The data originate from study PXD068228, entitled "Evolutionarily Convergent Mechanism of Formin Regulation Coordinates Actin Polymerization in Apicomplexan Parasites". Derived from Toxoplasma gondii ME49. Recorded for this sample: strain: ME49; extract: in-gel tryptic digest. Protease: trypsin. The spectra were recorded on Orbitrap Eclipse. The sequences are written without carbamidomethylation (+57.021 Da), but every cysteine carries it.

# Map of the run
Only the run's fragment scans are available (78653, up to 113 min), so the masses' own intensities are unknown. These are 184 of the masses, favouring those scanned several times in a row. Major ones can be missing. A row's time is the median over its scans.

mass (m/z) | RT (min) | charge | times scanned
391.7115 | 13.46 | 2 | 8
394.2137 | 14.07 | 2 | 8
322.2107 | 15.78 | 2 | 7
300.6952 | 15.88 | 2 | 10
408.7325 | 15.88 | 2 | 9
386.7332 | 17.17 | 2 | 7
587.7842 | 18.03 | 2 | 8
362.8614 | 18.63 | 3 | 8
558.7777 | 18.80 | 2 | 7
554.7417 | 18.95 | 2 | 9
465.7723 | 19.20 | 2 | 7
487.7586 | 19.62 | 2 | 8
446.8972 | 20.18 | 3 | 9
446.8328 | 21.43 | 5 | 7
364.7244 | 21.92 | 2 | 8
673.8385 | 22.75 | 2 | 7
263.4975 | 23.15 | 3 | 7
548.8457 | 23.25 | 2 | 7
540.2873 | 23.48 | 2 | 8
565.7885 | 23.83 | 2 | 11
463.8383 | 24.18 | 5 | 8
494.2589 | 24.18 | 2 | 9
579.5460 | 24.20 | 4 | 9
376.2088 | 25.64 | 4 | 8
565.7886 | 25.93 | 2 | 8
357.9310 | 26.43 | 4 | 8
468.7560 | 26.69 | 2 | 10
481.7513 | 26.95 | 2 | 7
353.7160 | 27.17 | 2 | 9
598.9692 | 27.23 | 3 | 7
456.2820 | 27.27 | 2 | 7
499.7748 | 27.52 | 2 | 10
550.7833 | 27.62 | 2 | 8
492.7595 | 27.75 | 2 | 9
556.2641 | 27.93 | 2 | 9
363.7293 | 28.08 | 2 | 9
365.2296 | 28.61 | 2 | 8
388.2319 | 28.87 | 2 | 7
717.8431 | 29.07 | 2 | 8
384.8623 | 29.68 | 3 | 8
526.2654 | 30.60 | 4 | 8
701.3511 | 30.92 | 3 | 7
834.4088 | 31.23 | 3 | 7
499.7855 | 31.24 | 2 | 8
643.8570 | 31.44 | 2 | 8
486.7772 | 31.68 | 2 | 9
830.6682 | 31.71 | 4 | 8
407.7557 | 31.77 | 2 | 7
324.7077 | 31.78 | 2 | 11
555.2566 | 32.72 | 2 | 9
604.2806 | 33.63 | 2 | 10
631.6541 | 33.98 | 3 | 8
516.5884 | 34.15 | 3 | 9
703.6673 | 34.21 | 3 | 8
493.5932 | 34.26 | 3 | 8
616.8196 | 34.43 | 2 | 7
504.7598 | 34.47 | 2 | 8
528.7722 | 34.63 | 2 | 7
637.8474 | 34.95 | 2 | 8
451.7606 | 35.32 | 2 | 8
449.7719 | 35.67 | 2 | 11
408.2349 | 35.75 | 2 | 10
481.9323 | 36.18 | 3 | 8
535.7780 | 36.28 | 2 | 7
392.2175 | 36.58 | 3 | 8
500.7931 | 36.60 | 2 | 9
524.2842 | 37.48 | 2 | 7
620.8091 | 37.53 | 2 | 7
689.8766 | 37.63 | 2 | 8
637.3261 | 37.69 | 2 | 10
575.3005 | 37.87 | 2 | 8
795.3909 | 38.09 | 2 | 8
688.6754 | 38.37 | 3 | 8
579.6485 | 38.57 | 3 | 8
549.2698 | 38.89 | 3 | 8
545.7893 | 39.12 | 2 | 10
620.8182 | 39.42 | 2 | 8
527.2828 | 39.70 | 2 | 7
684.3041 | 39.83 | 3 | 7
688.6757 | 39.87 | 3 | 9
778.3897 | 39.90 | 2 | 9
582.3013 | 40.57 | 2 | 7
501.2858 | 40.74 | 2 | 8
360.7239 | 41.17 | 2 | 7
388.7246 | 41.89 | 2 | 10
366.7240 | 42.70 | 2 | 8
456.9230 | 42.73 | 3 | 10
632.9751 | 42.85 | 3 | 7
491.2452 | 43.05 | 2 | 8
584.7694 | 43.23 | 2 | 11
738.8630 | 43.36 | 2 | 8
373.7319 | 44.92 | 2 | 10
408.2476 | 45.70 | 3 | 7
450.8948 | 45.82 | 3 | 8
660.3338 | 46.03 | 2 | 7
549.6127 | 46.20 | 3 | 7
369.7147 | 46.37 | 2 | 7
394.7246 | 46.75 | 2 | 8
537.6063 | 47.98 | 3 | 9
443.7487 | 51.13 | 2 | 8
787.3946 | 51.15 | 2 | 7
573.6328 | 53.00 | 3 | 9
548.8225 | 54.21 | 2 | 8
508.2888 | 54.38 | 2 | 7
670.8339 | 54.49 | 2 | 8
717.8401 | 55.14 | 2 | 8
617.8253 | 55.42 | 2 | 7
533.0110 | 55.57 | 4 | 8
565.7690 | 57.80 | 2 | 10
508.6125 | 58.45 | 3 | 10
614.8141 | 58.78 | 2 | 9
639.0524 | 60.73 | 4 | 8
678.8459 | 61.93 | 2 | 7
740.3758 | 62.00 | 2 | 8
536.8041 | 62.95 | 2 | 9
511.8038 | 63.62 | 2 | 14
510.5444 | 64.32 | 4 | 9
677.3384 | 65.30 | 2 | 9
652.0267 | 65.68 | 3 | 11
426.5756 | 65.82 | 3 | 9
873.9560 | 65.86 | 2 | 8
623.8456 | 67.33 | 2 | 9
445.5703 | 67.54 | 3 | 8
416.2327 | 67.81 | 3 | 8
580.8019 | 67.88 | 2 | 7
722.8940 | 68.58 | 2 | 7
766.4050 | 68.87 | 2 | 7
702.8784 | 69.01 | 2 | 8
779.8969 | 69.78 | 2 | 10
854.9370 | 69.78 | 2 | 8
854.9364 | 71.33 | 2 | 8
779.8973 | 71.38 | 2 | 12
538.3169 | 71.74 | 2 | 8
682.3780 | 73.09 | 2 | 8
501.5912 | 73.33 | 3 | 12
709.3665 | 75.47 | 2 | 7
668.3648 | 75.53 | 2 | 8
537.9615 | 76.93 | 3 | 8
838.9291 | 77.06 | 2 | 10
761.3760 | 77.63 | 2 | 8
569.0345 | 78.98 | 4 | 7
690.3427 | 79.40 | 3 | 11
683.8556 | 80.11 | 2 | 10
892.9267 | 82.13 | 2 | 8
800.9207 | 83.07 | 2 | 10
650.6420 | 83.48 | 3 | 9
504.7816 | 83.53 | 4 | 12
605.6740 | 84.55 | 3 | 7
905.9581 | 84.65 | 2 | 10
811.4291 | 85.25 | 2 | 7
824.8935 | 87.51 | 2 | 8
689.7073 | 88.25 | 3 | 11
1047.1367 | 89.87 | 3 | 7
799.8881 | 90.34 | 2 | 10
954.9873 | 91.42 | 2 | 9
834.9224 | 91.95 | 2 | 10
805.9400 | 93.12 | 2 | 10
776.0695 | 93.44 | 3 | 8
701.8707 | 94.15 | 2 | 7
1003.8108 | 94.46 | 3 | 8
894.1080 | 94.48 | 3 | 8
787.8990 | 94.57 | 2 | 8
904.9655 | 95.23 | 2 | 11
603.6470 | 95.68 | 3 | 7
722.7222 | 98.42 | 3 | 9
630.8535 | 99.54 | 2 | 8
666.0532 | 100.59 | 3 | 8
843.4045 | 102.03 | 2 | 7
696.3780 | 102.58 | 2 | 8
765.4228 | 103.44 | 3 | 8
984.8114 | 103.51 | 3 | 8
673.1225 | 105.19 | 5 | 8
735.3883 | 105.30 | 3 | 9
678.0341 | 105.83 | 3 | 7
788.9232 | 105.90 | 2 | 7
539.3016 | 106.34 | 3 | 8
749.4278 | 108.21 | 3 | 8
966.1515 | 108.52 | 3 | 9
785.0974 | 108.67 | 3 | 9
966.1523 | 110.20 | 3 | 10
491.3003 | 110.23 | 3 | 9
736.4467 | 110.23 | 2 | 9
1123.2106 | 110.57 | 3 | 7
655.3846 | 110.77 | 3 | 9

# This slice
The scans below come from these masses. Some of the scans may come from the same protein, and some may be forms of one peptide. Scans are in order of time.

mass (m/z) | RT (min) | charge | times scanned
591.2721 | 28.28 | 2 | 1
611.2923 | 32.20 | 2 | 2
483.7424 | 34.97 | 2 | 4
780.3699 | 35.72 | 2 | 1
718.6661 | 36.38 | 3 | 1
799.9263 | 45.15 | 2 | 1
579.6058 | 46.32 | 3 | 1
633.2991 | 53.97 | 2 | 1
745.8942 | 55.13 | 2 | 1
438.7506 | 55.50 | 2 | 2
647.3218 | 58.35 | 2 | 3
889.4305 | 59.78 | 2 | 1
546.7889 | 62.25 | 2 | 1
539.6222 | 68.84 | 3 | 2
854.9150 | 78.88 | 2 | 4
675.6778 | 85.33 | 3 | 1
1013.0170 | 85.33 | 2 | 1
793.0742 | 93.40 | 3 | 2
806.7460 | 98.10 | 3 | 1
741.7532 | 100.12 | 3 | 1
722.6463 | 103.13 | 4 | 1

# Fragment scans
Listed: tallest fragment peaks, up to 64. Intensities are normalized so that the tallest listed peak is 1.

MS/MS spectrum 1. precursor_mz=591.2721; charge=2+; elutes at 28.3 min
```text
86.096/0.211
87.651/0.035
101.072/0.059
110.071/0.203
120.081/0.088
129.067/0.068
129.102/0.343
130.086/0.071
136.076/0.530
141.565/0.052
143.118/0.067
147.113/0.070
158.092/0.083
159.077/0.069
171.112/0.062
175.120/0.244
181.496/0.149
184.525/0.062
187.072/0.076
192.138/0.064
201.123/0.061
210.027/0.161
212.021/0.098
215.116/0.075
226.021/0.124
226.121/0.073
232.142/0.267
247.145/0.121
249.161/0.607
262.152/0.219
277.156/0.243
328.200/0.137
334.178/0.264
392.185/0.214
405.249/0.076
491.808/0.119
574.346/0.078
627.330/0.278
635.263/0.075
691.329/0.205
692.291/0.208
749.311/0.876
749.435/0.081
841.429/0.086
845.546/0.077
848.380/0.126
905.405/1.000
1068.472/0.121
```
Interpreted peaks: 175.12 [y1+ +R], 232.14 [y2+ +G], 635.26 [y6+], 692.29 [y7+ +G], 749.31 [y8+ +G], 848.38 [y9+ +V], 905.41 [y10+ +G], 1068.47 [y11+ +Y], 277.16 [b2+ +LY], 334.18 [b3+ +G], 158.09 [y1-NH3+], 215.12 [y2-NH3+], 249.16 [a2+], 159.08 [int. AD-CO], 187.07 [int. AD], 86.10 [Imm-L/I], 136.08 [Imm-Y]
Likeliest peptide: LYGVGGGCADGR (prob. 0.99)

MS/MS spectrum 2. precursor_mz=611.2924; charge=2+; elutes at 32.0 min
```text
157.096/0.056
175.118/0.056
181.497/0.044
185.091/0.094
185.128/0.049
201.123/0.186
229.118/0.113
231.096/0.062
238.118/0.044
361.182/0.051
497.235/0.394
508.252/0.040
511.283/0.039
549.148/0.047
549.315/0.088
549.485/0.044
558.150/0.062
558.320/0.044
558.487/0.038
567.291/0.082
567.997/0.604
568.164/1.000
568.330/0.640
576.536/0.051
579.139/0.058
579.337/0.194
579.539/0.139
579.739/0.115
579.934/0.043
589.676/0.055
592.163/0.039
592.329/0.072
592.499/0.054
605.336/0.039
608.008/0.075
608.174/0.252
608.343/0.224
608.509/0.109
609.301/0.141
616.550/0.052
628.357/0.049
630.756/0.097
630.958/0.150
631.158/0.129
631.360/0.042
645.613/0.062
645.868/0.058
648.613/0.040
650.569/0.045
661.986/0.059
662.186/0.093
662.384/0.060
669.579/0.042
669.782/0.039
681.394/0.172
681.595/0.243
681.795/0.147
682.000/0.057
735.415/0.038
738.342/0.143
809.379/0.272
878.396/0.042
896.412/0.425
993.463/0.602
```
Interpreted peaks: 175.12 [y1+ +R], 361.18 [y3+ +GE], 508.25 [y4+ +F], 609.30 [y5+ +T], 738.34 [y6+ +E], 809.38 [y7+ +A], 896.41 [y8+ +S], 993.46 [y9+ +P], 497.24 [y9++], 229.12 [b2+ +VE], 878.40 [y8-H2O+], 201.12 [a2+]
Likeliest peptide: VEPSAETFGER (prob. 0.99)

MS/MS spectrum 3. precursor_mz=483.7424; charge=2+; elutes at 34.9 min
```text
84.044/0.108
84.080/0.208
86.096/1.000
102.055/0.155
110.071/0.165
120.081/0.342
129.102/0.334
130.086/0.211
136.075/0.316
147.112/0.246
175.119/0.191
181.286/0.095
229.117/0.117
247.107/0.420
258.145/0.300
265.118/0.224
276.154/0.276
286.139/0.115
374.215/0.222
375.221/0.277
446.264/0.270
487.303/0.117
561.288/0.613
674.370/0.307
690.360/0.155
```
Interpreted peaks: 147.11 [y1+ +K], 276.15 [y2+ +E], 375.22 [y3+ +V], 446.26 [y4+ +A], 561.29 [y5+ +D], 674.37 [y6+ +L], 129.10 [y1-H2O+], 130.09 [y1-NH3+], 258.15 [y2-H2O+], 102.06 [a1+], 265.12 [a2+], 229.12 [int. LD], 286.14 [int. DAV], 84.04 [Imm-E-H2O], 84.08 [Imm-K-NH3], 86.10 [Imm-L/I], 136.08 [Imm-Y]
Likeliest peptide: EYLDAVEK (prob. 0.99)

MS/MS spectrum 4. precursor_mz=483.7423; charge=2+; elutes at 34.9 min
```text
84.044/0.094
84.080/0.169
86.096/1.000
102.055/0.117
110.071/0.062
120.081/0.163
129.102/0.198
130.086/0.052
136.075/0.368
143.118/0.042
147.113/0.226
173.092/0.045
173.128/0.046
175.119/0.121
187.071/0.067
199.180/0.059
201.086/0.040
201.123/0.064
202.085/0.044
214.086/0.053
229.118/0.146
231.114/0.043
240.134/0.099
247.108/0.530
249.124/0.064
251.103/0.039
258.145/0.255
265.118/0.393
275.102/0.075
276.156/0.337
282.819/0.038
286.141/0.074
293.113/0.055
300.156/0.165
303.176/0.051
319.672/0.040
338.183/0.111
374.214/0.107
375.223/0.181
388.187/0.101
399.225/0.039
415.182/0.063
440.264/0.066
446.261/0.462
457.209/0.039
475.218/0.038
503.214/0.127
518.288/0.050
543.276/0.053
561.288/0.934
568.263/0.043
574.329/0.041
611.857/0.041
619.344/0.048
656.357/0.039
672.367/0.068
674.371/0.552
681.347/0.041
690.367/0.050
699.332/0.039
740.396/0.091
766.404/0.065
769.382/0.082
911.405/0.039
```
Same precursor as scan 3 and at about the same time. The peaks in common include scan 3's y1+, y2+, y3+, y4+, y5+ and y6+.
Interpreted peaks: 147.11 [y1+ +K], 276.16 [y2+ +E], 375.22 [y3+ +V], 446.26 [y4+ +A], 561.29 [y5+ +D], 674.37 [y6+ +L], 293.11 [b2+ +EY], 129.10 [y1-H2O+], 130.09 [y1-NH3+], 258.15 [y2-H2O+], 543.28 [y5-H2O+], 656.36 [y6-H2O+], 275.10 [b2-H2O+], 388.19 [b3-H2O+], 503.21 [b4-H2O+], 102.06 [a1+], 265.12 [a2+], 187.07 [int. DA], 201.12 [int. LD-CO], 229.12 [int. LD], 286.14 [int. DAV], 300.16 [int. LDA], 399.23 [int. LDAV], 415.18 [int. DAVE], 84.04 [Imm-E-H2O], 84.08 [Imm-K-NH3], 86.10 [Imm-L/I], 136.08 [Imm-Y]
Likeliest peptide: EYLDAVEK (prob. 0.99)

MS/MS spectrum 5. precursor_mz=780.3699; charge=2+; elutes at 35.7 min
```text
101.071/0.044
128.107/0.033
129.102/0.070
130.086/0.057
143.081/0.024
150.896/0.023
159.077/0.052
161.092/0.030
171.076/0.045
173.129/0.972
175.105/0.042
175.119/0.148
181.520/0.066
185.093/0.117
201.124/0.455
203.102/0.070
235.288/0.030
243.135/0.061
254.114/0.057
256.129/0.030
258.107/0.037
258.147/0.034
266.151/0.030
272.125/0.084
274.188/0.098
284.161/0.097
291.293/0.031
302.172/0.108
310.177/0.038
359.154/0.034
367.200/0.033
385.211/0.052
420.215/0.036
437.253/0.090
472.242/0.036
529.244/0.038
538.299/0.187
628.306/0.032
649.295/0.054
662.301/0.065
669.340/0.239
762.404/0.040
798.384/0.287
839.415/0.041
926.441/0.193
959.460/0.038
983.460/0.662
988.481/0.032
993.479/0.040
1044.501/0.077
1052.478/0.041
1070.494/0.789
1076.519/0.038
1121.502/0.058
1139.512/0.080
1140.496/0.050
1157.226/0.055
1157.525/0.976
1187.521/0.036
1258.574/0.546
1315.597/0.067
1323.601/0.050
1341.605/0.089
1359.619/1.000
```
Interpreted peaks: 175.12 [y1+ +R], 274.19 [y2+ +V], 437.25 [y3+ +Y], 538.30 [y4+ +T], 669.34 [y5+ +M], 798.38 [y6+ +E], 926.44 [y7+ +Q], 983.46 [y8+ +G], 1070.49 [y9+ +S], 1157.53 [y10+ +S], 1258.57 [y11+ +T], 1359.62 [y12+ +T], 201.12 [b2+ +TV], 302.17 [b3+ +T], 1052.48 [y9-H2O+], 1139.51 [y10-H2O+], 1140.50 [y10-NH3+], 1341.61 [y12-H2O+], 284.16 [b3-H2O+], 385.21 [b4-H2O+], 472.24 [b5-H2O+], 173.13 [a2+], 185.09 [int. TT-H2O], 203.10 [int. TT], 258.11 [int. QE], 101.07 [Imm-Q]
Likeliest peptide: TVTTSSGQEMTYVR (prob. 0.99)

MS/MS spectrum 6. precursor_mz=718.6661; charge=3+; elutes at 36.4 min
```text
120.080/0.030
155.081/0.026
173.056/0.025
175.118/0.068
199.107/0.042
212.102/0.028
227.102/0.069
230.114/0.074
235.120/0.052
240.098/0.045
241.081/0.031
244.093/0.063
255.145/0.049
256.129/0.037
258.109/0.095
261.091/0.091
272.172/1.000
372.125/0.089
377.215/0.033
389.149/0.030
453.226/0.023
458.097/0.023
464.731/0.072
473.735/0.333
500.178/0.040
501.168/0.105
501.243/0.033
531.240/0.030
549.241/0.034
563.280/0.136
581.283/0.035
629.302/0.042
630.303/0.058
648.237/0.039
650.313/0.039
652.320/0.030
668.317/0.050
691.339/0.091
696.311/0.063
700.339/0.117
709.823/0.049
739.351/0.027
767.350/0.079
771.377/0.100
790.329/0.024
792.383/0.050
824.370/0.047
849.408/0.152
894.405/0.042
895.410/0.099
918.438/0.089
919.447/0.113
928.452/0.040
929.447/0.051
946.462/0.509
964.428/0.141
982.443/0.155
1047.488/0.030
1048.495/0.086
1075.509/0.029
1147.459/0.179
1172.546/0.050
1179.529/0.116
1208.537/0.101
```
Interpreted peaks: 175.12 [y1+ +R], 377.22 [y3+ +TT], 563.28 [y5+ +GE], 691.34 [y6+ +Q], 792.38 [y7+ +T], 849.41 [y8+ +G], 946.46 [y9+ +P], 473.74 [y9++], 1075.51 [y10+ +E], 630.30 [y12++ +SP], 173.06 [b2+ +DG], 244.09 [b3+ +A], 549.24 [b6+ +APH], 696.31 [b7+ +F], 767.35 [b8+ +A], 824.37 [b9+ +G], 895.41 [b10+ +A], 982.44 [b11+ +S], 1208.54 [b13+ +PE], 928.45 [y9-H2O+], 464.73 [y9-H2O++], 964.43 [b11-H2O+], 668.32 [a7+], 739.35 [a8+], 155.08 [int. PG], 199.11 [int. PE-CO], 212.10 [int. TQ-H2O], 227.10 [int. PE], 230.11 [int. TQ], 235.12 [int. PH], 256.13 [int. ASP], 453.23 [int. APHF], 581.28 [int. PHFAGA], 120.08 [Imm-F]
Likeliest peptide: DGAAPHFAGASPEPGTQGETTR (prob. 0.99)
Probably mixed in: QEMEFAAQGGDPR, 2+, precursor 718.32. Ions: 258.11 [b2+], 272.17 [y2+], 389.15 [b3+], 501.24 [y5+], 629.30 [y6+], 700.34 [y7+], 771.38 [y8+], 1047.49 [y10+]

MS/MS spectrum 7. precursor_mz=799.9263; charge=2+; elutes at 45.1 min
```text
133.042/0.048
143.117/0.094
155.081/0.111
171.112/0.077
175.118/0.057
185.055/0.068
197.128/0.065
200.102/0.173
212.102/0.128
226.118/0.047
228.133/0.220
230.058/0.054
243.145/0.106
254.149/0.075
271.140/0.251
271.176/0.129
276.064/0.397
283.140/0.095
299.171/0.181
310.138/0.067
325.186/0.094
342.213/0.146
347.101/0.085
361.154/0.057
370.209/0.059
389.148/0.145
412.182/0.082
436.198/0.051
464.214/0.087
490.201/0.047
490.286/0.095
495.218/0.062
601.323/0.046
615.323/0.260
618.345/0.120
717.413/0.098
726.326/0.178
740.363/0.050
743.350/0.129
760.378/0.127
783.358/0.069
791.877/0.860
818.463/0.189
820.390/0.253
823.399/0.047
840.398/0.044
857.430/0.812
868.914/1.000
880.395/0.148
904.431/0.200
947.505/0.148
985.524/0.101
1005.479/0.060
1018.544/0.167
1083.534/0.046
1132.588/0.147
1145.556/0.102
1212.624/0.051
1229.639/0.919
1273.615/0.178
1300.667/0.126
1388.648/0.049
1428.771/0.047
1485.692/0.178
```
Interpreted peaks: 490.29 [y4+], 618.35 [y5+ +Q], 717.41 [y6+ +V], 818.46 [y7+ +T], 947.51 [y8+ +E], 1018.54 [y9+ +A], 1132.59 [y10+ +N], 1229.64 [y11+ +P], 615.32 [y11++], 1300.67 [y12+ +A], 171.11 [b2+ +VA], 228.13 [b3+ +G], 299.17 [b4+ +A], 370.21 [b5+ +A], 601.32 [y5-NH3+], 143.12 [a2+], 271.18 [a4+], 342.21 [a5+], 200.10 [int. AGA], 271.14 [int. AGAA], 283.14 [int. APN], 412.18 [int. PNAE]
Likeliest peptide: VAGAAPNAETVQTLEK (prob. 0.99)

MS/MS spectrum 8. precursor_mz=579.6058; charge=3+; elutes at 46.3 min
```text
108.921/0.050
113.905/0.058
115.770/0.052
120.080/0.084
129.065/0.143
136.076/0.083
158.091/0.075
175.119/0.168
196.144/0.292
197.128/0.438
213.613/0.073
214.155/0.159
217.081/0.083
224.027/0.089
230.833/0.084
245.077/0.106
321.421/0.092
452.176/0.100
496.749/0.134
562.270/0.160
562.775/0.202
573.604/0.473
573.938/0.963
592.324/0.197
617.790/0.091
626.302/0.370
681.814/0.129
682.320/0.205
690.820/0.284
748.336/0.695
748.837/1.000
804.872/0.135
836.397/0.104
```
Interpreted peaks: 175.12 [y1+ +R], 592.32 [y5+], 836.40 [y7+ +DE], 496.75 [y8++ +R], 562.27 [y9++ +M], 626.30 [y10++ +Q], 690.82 [y11++ +E], 748.34 [y12++ +D], 804.87 [y13++ +I], 158.09 [y1-NH3+], 617.79 [y10-NH3++], 681.81 [y11-H2O++], 214.16 [a2+], 573.60 [p-H2O+++], 573.94 [p-NH3+++], 217.08 [int. DE-CO], 245.08 [int. DE], 120.08 [Imm-F], 562.78 [y9++ M+1], 682.32 [y11-H2O++ M+1], 748.84 [y12++ M+1]
Likeliest peptide: QIDEQMRDEGFNVR (prob. 0.99)

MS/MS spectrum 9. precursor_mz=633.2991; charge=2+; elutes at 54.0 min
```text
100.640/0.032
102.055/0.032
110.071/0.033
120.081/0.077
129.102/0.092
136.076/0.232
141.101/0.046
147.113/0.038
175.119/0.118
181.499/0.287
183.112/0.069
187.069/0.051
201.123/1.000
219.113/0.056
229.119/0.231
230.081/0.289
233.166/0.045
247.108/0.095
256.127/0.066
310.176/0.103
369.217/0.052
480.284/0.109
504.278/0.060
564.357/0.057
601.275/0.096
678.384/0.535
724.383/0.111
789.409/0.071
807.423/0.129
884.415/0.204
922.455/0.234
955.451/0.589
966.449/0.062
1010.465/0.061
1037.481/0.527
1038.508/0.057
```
Interpreted peaks: 147.11 [y1+ +K], 310.18 [y2+ +Y], 480.28 [y4+ +GL], 678.38 [y6+ +PT], 807.42 [y7+ +E], 922.46 [y8+ +D], 1037.48 [y9+ +D], 229.12 [b2+ +DL], 129.10 [y1-H2O+], 789.41 [y7-H2O+], 201.12 [a2+], 102.06 [Imm-E], 136.08 [Imm-Y]
Likeliest peptide: DLDDEPTGLYK (prob. 0.99)

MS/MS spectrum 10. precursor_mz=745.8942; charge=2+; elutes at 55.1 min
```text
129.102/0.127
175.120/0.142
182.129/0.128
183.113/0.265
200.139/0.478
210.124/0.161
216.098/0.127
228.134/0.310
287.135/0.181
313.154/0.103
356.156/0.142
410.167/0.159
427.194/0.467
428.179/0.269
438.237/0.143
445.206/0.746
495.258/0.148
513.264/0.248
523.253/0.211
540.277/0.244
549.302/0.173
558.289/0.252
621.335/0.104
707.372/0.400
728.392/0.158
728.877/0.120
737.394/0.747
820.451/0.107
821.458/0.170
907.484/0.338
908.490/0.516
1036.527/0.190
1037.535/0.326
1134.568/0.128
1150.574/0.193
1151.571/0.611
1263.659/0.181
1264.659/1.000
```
Interpreted peaks: 175.12 [y1+ +R], 549.30 [y5+], 707.37 [y7+ +SA], 820.45 [y8+ +L], 907.48 [y9+ +S], 1036.53 [y10+ +E], 1150.57 [y11+ +N], 1263.66 [y12+ +L], 228.13 [b2+ +QV], 210.12 [b2-H2O+], 438.24 [b4-NH3+], 200.14 [a2+], 737.39 [p-NH3++]
Likeliest peptide: QVLNESLSASSLSR (prob. 0.99)

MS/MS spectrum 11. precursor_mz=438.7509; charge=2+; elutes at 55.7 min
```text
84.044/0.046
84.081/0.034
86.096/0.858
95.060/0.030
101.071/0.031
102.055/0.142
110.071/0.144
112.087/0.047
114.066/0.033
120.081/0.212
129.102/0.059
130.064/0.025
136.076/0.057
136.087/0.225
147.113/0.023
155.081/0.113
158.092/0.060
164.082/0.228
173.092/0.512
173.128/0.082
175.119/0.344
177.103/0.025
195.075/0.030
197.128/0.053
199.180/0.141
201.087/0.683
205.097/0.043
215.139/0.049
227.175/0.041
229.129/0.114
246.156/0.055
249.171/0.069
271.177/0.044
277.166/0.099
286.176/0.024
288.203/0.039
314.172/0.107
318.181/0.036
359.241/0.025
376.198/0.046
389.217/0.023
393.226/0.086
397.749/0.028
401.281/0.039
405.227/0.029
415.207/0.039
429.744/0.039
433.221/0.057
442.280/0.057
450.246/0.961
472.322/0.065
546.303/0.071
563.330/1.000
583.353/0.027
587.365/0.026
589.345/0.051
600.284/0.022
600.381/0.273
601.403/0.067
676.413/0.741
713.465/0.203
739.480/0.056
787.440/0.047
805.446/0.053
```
Interpreted peaks: 175.12 [y1+ +R], 246.16 [y2+ +A], 393.23 [y3+ +F], 450.25 [y4+ +G], 563.33 [y5+ +L], 676.41 [y6+ +I], 201.09 [b2+ +AE], 314.17 [b3+ +I], 158.09 [y1-NH3+], 229.13 [y2-NH3+], 376.20 [y3-NH3+], 433.22 [y4-NH3+], 546.30 [y5-NH3+], 787.44 [y7-H2O+], 173.09 [a2+], 286.18 [a3+], 429.74 [p-H2O++], 177.10 [int. GF-CO], 199.18 [int. IL-CO], 205.10 [int. GF], 227.18 [int. IL], 318.18 [int. LGF], 389.22 [int. LGFA], 84.04 [Imm-E-H2O], 86.10 [Imm-L/I], 102.06 [Imm-E], 112.09 [Imm-R-NH3], 120.08 [Imm-F]
Likeliest peptide: AEILGFAR (prob. 0.99)

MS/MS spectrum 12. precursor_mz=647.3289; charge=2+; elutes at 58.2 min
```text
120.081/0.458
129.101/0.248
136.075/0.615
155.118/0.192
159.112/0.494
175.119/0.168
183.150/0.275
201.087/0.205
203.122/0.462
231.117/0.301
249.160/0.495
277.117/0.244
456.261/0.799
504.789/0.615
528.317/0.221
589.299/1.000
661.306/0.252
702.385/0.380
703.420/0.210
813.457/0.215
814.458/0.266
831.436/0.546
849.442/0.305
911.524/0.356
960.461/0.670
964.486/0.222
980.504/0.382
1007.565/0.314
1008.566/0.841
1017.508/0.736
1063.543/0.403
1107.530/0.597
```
Interpreted peaks: 528.32 [y5+], 702.39 [y7+ +SS], 849.44 [y8+ +F], 964.49 [y9+ +D], 1063.54 [y10+ +V], 231.12 [b2+ +VM], 129.10 [y1-H2O+], 831.44 [y8-H2O+], 661.31 [b6-H2O+], 203.12 [a2+], 120.08 [Imm-F]
Likeliest peptide: VMVDFSSPNVAK (prob. 0.90)

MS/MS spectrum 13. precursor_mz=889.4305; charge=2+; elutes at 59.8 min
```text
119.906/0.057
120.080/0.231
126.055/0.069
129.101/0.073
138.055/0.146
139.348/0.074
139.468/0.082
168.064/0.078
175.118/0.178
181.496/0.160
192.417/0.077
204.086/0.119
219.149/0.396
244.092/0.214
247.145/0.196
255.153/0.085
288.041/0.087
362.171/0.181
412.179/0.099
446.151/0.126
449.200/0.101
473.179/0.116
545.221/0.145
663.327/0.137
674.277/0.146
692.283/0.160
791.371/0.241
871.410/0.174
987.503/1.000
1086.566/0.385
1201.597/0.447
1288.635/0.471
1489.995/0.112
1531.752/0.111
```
Interpreted peaks: 175.12 [y1+ +R], 663.33 [y6+], 987.50 [y10+], 1086.57 [y11+ +V], 1201.60 [y12+ +D], 1288.64 [y13+ +S], 247.15 [b2+ +FV], 362.17 [b3+ +D], 692.28 [b6+ +QSD], 791.37 [b7+ +V], 871.41 [y9-NH3+], 674.28 [b6-H2O+], 219.15 [a2+], 244.09 [int. DQ], 446.15 [int. DQSD], 473.18 [int. PGASC], 120.08 [Imm-F]
Likeliest peptide: FVDQSDVVPGASCVAAR (prob. 0.99)

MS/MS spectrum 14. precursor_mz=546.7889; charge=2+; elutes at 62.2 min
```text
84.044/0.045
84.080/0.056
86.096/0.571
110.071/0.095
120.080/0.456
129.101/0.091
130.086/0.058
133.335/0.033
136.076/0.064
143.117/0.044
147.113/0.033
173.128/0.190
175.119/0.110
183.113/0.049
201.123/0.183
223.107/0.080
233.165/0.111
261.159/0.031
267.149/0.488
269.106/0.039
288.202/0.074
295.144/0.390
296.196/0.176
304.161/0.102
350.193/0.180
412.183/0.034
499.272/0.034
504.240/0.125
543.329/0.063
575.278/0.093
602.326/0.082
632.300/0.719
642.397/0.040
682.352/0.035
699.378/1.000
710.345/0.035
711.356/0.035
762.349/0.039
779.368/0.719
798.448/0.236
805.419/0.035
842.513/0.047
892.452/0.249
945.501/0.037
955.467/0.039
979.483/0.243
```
Interpreted peaks: 175.12 [y1+ +R], 304.16 [y2+ +E], 504.24 [y4+ +AE], 575.28 [y5+ +A], 632.30 [y6+ +G], 779.37 [y7+ +F], 892.45 [y8+ +L], 979.48 [y9+ +S], 201.12 [b2+ +LS], 183.11 [b2-H2O+], 296.20 [b3-H2O+], 173.13 [a2+], 233.17 [int. LF-CO], 261.16 [int. LF], 84.04 [Imm-E-H2O], 86.10 [Imm-L/I], 120.08 [Imm-F]
Likeliest peptide: LSLFGAAEER (prob. 0.99)

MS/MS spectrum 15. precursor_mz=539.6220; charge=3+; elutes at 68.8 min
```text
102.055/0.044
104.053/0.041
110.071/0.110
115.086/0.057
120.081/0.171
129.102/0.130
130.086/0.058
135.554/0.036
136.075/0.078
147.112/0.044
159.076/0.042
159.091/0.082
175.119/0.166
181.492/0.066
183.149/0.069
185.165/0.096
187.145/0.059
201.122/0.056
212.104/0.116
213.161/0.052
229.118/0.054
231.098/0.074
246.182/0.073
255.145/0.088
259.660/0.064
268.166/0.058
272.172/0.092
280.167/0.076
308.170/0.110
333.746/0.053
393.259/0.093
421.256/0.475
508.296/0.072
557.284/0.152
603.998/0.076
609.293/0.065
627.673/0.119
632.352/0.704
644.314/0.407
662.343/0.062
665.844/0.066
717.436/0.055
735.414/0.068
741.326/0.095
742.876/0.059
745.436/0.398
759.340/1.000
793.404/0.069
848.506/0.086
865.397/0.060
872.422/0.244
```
Interpreted peaks: 175.12 [y1+ +R], 272.17 [y2+ +P], 557.28 [y5+ +GNN], 644.31 [y6+ +S], 759.34 [y7+ +D], 872.42 [y8+ +L], 308.17 [b3+ +HGL], 421.26 [b4+ +I], 259.66 [b5++ +P], 632.35 [b6+ +N], 745.44 [b7+ +L], 255.15 [y2-NH3+], 741.33 [y7-H2O+], 393.26 [a4+], 201.12 [int. LD-CO], 212.10 [int. PN], 229.12 [int. LD], 110.07 [Imm-H]
Likeliest peptide: HGLIPNLLDSGNNPR (prob. 0.99)

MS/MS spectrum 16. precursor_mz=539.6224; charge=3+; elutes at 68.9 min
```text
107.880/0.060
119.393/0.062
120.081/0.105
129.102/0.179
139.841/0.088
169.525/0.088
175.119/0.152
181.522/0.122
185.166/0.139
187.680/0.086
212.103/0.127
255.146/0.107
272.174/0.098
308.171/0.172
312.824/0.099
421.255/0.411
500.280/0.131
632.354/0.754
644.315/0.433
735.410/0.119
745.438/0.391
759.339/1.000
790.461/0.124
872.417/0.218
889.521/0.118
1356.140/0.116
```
The same precursor as scan 15 and at about the same time. The peaks in common include that scan's b4+, b6+, b7+, y1+, y2+, y6+, y7+ and y8+.
Interpreted peaks: 175.12 [y1+ +R], 272.17 [y2+ +P], 644.32 [y6+], 759.34 [y7+ +D], 872.42 [y8+ +L], 308.17 [b3+ +HGL], 421.26 [b4+ +I], 632.35 [b6+ +PN], 745.44 [b7+ +L], 255.15 [y2-NH3+], 212.10 [int. PN]
Likeliest peptide: HGLIPNLLDSGNNPR (prob. 0.99)

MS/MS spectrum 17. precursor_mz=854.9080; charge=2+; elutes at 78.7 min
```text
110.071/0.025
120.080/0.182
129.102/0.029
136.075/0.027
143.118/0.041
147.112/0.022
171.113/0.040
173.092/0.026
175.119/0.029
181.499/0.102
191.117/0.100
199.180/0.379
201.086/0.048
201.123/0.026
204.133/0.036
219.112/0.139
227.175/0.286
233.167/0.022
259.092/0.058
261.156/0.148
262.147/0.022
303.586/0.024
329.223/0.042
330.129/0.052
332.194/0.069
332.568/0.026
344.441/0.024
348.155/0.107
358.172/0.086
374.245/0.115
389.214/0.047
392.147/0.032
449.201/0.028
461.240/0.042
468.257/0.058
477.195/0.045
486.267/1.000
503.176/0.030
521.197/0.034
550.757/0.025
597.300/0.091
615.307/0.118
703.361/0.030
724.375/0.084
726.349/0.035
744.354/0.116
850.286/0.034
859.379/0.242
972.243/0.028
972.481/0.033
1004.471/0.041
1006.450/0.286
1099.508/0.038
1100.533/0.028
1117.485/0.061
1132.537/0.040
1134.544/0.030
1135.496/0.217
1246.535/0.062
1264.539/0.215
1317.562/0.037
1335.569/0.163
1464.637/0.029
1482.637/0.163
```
Interpreted peaks: 147.11 [y1+ +K], 204.13 [y2+ +G], 261.16 [y3+ +G], 332.19 [y4+ +A], 389.21 [y5+ +G], 486.27 [y6+ +P], 615.31 [y7+ +E], 744.35 [y8+ +E], 859.38 [y9+ +D], 1006.45 [y10+ +F], 1135.50 [y11+ +E], 1264.54 [y12+ +E], 1335.57 [y13+ +A], 1482.64 [y14+ +F], 227.18 [b2+ +LI], 374.25 [b3+ +F], 703.36 [b6+ +AEE], 129.10 [y1-H2O+], 597.30 [y7-H2O+], 726.35 [y8-H2O+], 1117.49 [y11-H2O+], 1246.54 [y12-H2O+], 1317.56 [y13-H2O+], 1464.64 [y14-H2O+], 199.18 [a2+], 173.09 [int. AE-CO], 191.12 [int. FA-CO], 201.09 [int. AE], 219.11 [int. FA], 259.09 [int. EE], 330.13 [int. AEE], 348.16 [int. FAE], 392.15 [int. EFD], 461.24 [int. IFAE], 477.20 [int. FAEE], 120.08 [Imm-F]
Likeliest peptide: LIFAEEFDEEPGAGGK (prob. 0.99)

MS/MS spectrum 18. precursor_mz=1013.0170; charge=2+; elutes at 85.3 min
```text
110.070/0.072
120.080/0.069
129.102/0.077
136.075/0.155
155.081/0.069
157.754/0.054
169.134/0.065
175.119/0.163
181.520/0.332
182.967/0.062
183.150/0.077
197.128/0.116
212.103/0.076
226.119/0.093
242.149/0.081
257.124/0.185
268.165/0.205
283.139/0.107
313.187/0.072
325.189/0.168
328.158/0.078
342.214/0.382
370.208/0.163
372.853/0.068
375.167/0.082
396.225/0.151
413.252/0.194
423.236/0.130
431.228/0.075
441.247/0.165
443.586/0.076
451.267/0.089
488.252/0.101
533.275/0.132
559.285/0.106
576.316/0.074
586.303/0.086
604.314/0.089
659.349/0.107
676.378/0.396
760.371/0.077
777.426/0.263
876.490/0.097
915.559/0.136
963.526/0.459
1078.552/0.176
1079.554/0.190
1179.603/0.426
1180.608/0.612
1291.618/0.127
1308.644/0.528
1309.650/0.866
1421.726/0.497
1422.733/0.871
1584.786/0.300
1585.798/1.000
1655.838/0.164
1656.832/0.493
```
Interpreted peaks: 175.12 [y1+ +R], 451.27 [y3+ +LY], 676.38 [y5+ +PQ], 777.43 [y6+ +T], 876.49 [y7+ +V], 963.53 [y8+ +S], 1078.55 [y9+ +D], 1179.60 [y10+ +T], 1308.64 [y11+ +E], 1421.73 [y12+ +L], 1584.79 [y13+ +Y], 1655.84 [y14+ +A], 257.12 [b4+], 370.21 [b5+ +L], 441.25 [b6+ +A], 604.31 [b7+ +Y], 659.35 [y5-NH3+], 1291.62 [y11-NH3+], 423.24 [b6-H2O+], 586.30 [b7-H2O+], 342.21 [a5+], 413.25 [a6+], 576.32 [a7+], 242.15 [int. AGL], 313.19 [int. AGLA], 136.08 [Imm-Y], 1079.55 [y9+ M+1], 1180.61 [y10+ M+1]
Likeliest peptide: AGAGLAYLETDSVTPQLYR (prob. 0.99)

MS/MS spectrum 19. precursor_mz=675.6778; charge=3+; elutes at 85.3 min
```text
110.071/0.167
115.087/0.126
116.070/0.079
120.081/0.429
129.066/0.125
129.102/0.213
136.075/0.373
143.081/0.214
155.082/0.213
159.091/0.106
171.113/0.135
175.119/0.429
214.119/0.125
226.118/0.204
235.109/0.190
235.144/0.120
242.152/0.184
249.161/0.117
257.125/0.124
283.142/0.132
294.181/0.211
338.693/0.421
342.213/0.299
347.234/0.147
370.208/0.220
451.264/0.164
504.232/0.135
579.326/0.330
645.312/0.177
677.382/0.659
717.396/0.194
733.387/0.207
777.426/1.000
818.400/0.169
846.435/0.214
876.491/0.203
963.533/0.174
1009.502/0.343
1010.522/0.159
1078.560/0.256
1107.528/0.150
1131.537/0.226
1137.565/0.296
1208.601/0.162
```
The same neutral mass as scan 18, at another charge and at about the same time. Shared peaks include that scan's b4+, b5+, y1+, y3+, y6+, y7+, y8+ and y9+.
Interpreted peaks: 175.12 [y1+ +R], 451.26 [y3+ +LY], 579.33 [y4+ +Q], 338.69 [y5++ +P], 777.43 [y6+ +T], 876.49 [y7+ +V], 963.53 [y8+ +S], 1078.56 [y9+ +D], 129.07 [b2+ +AG], 257.13 [b4+ +AG], 370.21 [b5+ +L], 717.40 [b8+ +AYL], 846.44 [b9+ +E], 1131.54 [b12-H2O+], 342.21 [a5+], 171.11 [int. GL], 226.12 [int. PQ], 235.11 [int. AY], 242.15 [int. QL], 136.08 [Imm-Y]
Likeliest peptide: AGAGLAYLETDSVTPQLYR (prob. 0.90)

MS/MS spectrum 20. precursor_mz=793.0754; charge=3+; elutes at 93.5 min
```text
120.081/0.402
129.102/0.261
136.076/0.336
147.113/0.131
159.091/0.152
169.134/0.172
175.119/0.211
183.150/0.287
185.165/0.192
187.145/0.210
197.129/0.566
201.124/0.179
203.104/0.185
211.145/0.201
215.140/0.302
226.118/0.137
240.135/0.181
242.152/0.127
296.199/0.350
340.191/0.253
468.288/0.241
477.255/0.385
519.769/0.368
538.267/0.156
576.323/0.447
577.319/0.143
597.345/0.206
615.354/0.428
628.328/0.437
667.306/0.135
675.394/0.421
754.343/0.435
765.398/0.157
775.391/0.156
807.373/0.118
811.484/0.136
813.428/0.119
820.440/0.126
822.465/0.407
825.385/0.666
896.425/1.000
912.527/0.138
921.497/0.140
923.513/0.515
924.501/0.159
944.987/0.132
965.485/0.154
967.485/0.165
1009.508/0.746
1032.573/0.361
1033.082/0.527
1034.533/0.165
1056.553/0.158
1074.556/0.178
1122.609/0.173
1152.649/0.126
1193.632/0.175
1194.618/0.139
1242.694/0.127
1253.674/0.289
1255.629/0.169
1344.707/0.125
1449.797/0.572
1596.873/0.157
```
Interpreted peaks: 175.12 [y1+ +R], 538.27 [y4+ +FSE], 667.31 [y5+ +E], 754.34 [y6+ +S], 825.39 [y7+ +A], 896.43 [y8+ +A], 1009.51 [y9+ +I], 1122.61 [y10+ +I], 1193.63 [y11+ +A], 813.43 [b8+], 1056.55 [b11+ +ATA], 1255.63 [b13+ +QA], 807.37 [y7-H2O+], 967.49 [b10-H2O+], 185.17 [a2+], 120.08 [Imm-F]
Likeliest peptide: LVSAQQGEATAQAIIAASEFSER (prob. 0.90)
Probably mixed in: LTVPIEKFPVTTQTFVVGCIK, 3+, precursor 793.11. Ions: 215.14 [b2+], 477.26 [y4+], 576.32 [y5+], 675.39 [y6+], 822.47 [y7+], 923.51 [y8+], 1253.67 [y11+], 1449.80 [y13+], 1596.87 [y14+]

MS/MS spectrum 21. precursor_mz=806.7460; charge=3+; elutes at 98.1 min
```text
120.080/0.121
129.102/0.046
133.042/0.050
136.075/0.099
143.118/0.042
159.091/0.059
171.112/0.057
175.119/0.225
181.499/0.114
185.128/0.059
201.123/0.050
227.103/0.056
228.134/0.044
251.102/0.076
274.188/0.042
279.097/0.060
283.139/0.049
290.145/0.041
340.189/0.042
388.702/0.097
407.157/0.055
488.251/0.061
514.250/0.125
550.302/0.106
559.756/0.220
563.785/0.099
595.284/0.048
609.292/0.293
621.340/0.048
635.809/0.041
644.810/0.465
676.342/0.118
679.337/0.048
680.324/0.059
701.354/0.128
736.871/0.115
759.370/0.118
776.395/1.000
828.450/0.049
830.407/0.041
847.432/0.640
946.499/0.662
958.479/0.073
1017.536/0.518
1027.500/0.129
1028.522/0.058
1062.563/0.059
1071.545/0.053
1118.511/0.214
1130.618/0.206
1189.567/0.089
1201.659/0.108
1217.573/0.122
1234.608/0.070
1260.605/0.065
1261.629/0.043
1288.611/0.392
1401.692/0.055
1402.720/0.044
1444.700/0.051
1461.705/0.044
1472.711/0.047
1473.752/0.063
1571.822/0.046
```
Interpreted peaks: 175.12 [y1+ +R], 290.15 [y2+ +D], 550.30 [y4+ +LF], 679.34 [y5+ +E], 776.40 [y6+ +P], 388.70 [y6++], 847.43 [y7+ +A], 946.50 [y8+ +V], 1017.54 [y9+ +A], 1130.62 [y10+ +L], 1201.66 [y11+ +A], 279.10 [b2+ +DY], 407.16 [b3+ +Q], 676.34 [b5+ +LR], 958.48 [b8+ +PNA], 1118.51 [b9+ +C], 559.76 [b9++], 1217.57 [b10+ +V], 609.29 [b10++], 1288.61 [b11+ +A], 644.81 [b11++], 1401.69 [b12+ +L], 701.35 [b12++], 736.87 [b13++ +A], 759.37 [y6-NH3+], 830.41 [y7-NH3+], 635.81 [b11-H2O++], 251.10 [a2+], 143.12 [int. VA-CO], 171.11 [int. VA], 185.13 [int. AL], 227.10 [int. PE], 283.14 [int. PNA], 340.19 [int. PEL], 120.08 [Imm-F], 133.04 [Imm-C(cam)], 136.08 [Imm-Y]
Likeliest peptide: DYQLRPNACVALAVAPELFDR (prob. 0.99)

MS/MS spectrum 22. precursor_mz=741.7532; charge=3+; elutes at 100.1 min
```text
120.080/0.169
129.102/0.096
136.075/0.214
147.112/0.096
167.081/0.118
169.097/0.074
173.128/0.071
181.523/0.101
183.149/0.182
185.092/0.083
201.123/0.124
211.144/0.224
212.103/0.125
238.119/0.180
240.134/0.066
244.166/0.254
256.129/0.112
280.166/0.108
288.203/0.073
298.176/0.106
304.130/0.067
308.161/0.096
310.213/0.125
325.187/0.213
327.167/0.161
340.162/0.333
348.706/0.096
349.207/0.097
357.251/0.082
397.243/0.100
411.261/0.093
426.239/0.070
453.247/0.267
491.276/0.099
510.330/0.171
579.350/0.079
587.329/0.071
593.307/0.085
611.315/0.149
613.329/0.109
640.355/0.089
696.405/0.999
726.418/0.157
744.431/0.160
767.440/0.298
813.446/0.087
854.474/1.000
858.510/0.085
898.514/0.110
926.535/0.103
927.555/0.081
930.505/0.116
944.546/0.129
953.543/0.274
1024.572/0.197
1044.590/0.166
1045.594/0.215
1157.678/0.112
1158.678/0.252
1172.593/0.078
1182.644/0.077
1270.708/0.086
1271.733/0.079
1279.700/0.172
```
Interpreted peaks: 147.11 [y1+ +K], 244.17 [y2+ +P], 357.25 [y3+ +L], 696.41 [y6+ +PNQ], 348.71 [y6++], 767.44 [y7+ +A], 854.47 [y8+ +S], 953.54 [y9+ +V], 1024.57 [y10+ +A], 1182.64 [y12+ +SA], 1279.70 [y13+ +P], 640.36 [y13++], 201.12 [b2+ +LS], 298.18 [b3+ +P], 411.26 [b4+ +L], 510.33 [b5+ +V], 744.43 [b7+ +SF], 944.55 [b9+ +SL], 1270.71 [b13+], 129.10 [y1-H2O+], 280.17 [b3-H2O+], 579.35 [b6-H2O+], 726.42 [b7-H2O+], 813.45 [b8-H2O+], 926.54 [b9-H2O+], 173.13 [a2+], 167.08 [int. SP-H2O], 169.10 [int. AP], 183.15 [int. PL-CO], 185.09 [int. SP], 211.14 [int. PL], 212.10 [int. PN], 238.12 [int. PSA-H2O], 256.13 [int. PSA], 310.21 [int. PLV], 327.17 [int. PSAA], 340.16 [int. PNQ], 397.24 [int. SPLV], 426.24 [int. PSAAV], 453.25 [int. PNQL], 120.08 [Imm-F]
Likeliest peptide: LSPLVSFSLPSAAVSAPNQLPK (prob. 0.99)

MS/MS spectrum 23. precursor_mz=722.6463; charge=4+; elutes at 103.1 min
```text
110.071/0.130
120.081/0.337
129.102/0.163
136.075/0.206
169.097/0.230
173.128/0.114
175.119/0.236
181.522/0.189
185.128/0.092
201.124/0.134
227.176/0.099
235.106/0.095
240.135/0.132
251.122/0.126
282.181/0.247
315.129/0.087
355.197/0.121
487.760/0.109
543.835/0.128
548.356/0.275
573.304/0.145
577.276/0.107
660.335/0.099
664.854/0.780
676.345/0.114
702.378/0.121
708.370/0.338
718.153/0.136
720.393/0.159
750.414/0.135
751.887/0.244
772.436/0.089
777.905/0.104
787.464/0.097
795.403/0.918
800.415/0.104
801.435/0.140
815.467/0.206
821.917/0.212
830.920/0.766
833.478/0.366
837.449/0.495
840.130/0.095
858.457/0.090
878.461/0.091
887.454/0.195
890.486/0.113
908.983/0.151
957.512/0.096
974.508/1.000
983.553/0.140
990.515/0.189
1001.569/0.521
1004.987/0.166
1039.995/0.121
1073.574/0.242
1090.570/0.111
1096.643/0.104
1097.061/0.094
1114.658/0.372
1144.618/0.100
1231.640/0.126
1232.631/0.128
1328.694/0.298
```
Interpreted peaks: 175.12 [y1+ +R], 548.36 [y4+ +FLL], 750.41 [y6+ +SD], 837.45 [y7+ +S], 974.51 [y8+ +H], 487.76 [y8++], 1073.57 [y9+ +V], 1144.62 [y10+ +A], 1231.64 [y11+ +S], 1328.69 [y12+ +P], 664.85 [y12++], 708.37 [y13++ +S], 751.89 [y14++ +S], 795.40 [y15++ +S], 830.92 [y16++ +A], 887.45 [y17++ +L], 720.39 [b6+], 833.48 [b7+ +L], 1001.57 [b9+ +PA], 1114.66 [b10+ +L], 821.92 [y16-H2O++], 878.46 [y17-H2O++], 240.14 [b2-H2O+], 702.38 [b6-H2O+], 815.47 [b7-H2O+], 983.55 [b9-H2O+], 1096.64 [b10-H2O+], 718.15 [p-H2O++++], 169.10 [int. PA], 173.13 [int. SL-CO], 185.13 [int. AL], 201.12 [int. SL], 227.18 [int. LL], 282.18 [int. LPA], 355.20 [int. PSAV], 110.07 [Imm-H], 120.08 [Imm-F], 136.08 [Imm-Y]
Likeliest peptide: EKYVSLLPALLASSSPSAVHSSDFLLR (prob. 0.99)

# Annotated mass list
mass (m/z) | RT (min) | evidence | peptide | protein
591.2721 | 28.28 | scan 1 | LYGVGGGCADGR | ubiquitinyl hydrolase 1 (S8GRR9)
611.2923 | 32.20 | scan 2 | VEPSAETFGER | Glycogen debranching enzyme (S8EXR5)
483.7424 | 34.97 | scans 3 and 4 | EYLDAVEK | Glycogen debranching enzyme (S8EXR5)
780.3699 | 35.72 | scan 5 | TVTTSSGQEMTYVR | Glycogen debranching enzyme (S8EXR5)
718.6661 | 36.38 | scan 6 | DGAAPHFAGASPEPGTQGETTR | Uncharacterized protein (A0A125YFC5)
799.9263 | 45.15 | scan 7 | VAGAAPNAETVQTLEK | ubiquitinyl hydrolase 1 (S8GRR9)
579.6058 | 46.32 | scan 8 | QIDEQMRDEGFNVR | Glycogen debranching enzyme (S8EXR5)
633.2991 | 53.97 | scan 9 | DLDDEPTGLYK | ubiquitinyl hydrolase 1 (S8GRR9)
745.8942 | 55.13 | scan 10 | QVLNESLSASSLSR | Uncharacterized protein (A0A125YFC5)
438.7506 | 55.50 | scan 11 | AEILGFAR | Glycogen debranching enzyme (S8EXR5)
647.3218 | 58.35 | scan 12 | VMVDFSSPNVAK | arginine--tRNA ligase (A0A125YIM5)
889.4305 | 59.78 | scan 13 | FVDQSDVVPGASCVAAR | Uncharacterized protein (A0A125YFC5)
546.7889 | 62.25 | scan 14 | LSLFGAAEER | Uncharacterized protein (A0A125YFC5)
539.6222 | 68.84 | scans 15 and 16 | HGLIPNLLDSGNNPR | Glycogen debranching enzyme (S8EXR5)
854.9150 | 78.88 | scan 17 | LIFAEEFDEEPGAGGK | Glycogen debranching enzyme (S8EXR5)
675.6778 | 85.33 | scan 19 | AGAGLAYLETDSVTPQLYR | ubiquitinyl hydrolase 1 (S8GRR9)
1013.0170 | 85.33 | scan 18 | AGAGLAYLETDSVTPQLYR | ubiquitinyl hydrolase 1 (S8GRR9)
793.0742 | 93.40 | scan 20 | LVSAQQGEATAQAIIAASEFSER | ubiquitinyl hydrolase 1 (S8GRR9)
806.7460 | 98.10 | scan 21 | DYQLRPNACVALAVAPELFDR | Glycogen debranching enzyme (S8EXR5)
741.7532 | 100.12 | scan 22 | LSPLVSFSLPSAAVSAPNQLPK | Uncharacterized protein (A0A125YFC5)
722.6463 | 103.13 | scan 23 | EKYVSLLPALLASSSPSAVHSSDFLLR | ubiquitinyl hydrolase 1 (S8GRR9)

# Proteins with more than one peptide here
- Scans 1, 7, 9, 18, 19, 20 and 23: 6 peptides of ubiquitinyl hydrolase 1 (TGME49_213870, S8GRR9). These scans cover residues 338-349, 475-501, 529-544, 551-569, 616-638 and 1003-1013 of its 1071 residues.
- Scans 2, 3, 4, 5, 8, 11, 15, 16, 17 and 21: 8 peptides of Glycogen debranching enzyme (TGME49_226910, S8EXR5). These scans cover residues 1353-1363, 1438-1445, 1449-1463, 1539-1552, 1623-1636, 1686-1706, 1711-1718 and 1777-1792 of its 1882 residues.
- Scans 6, 10, 13, 14 and 22: 5 peptides of Uncharacterized protein (TGME49_295650, A0A125YFC5). These scans cover residues 34-55, 134-150, 364-385, 411-420 and 535-548 of its 683 residues.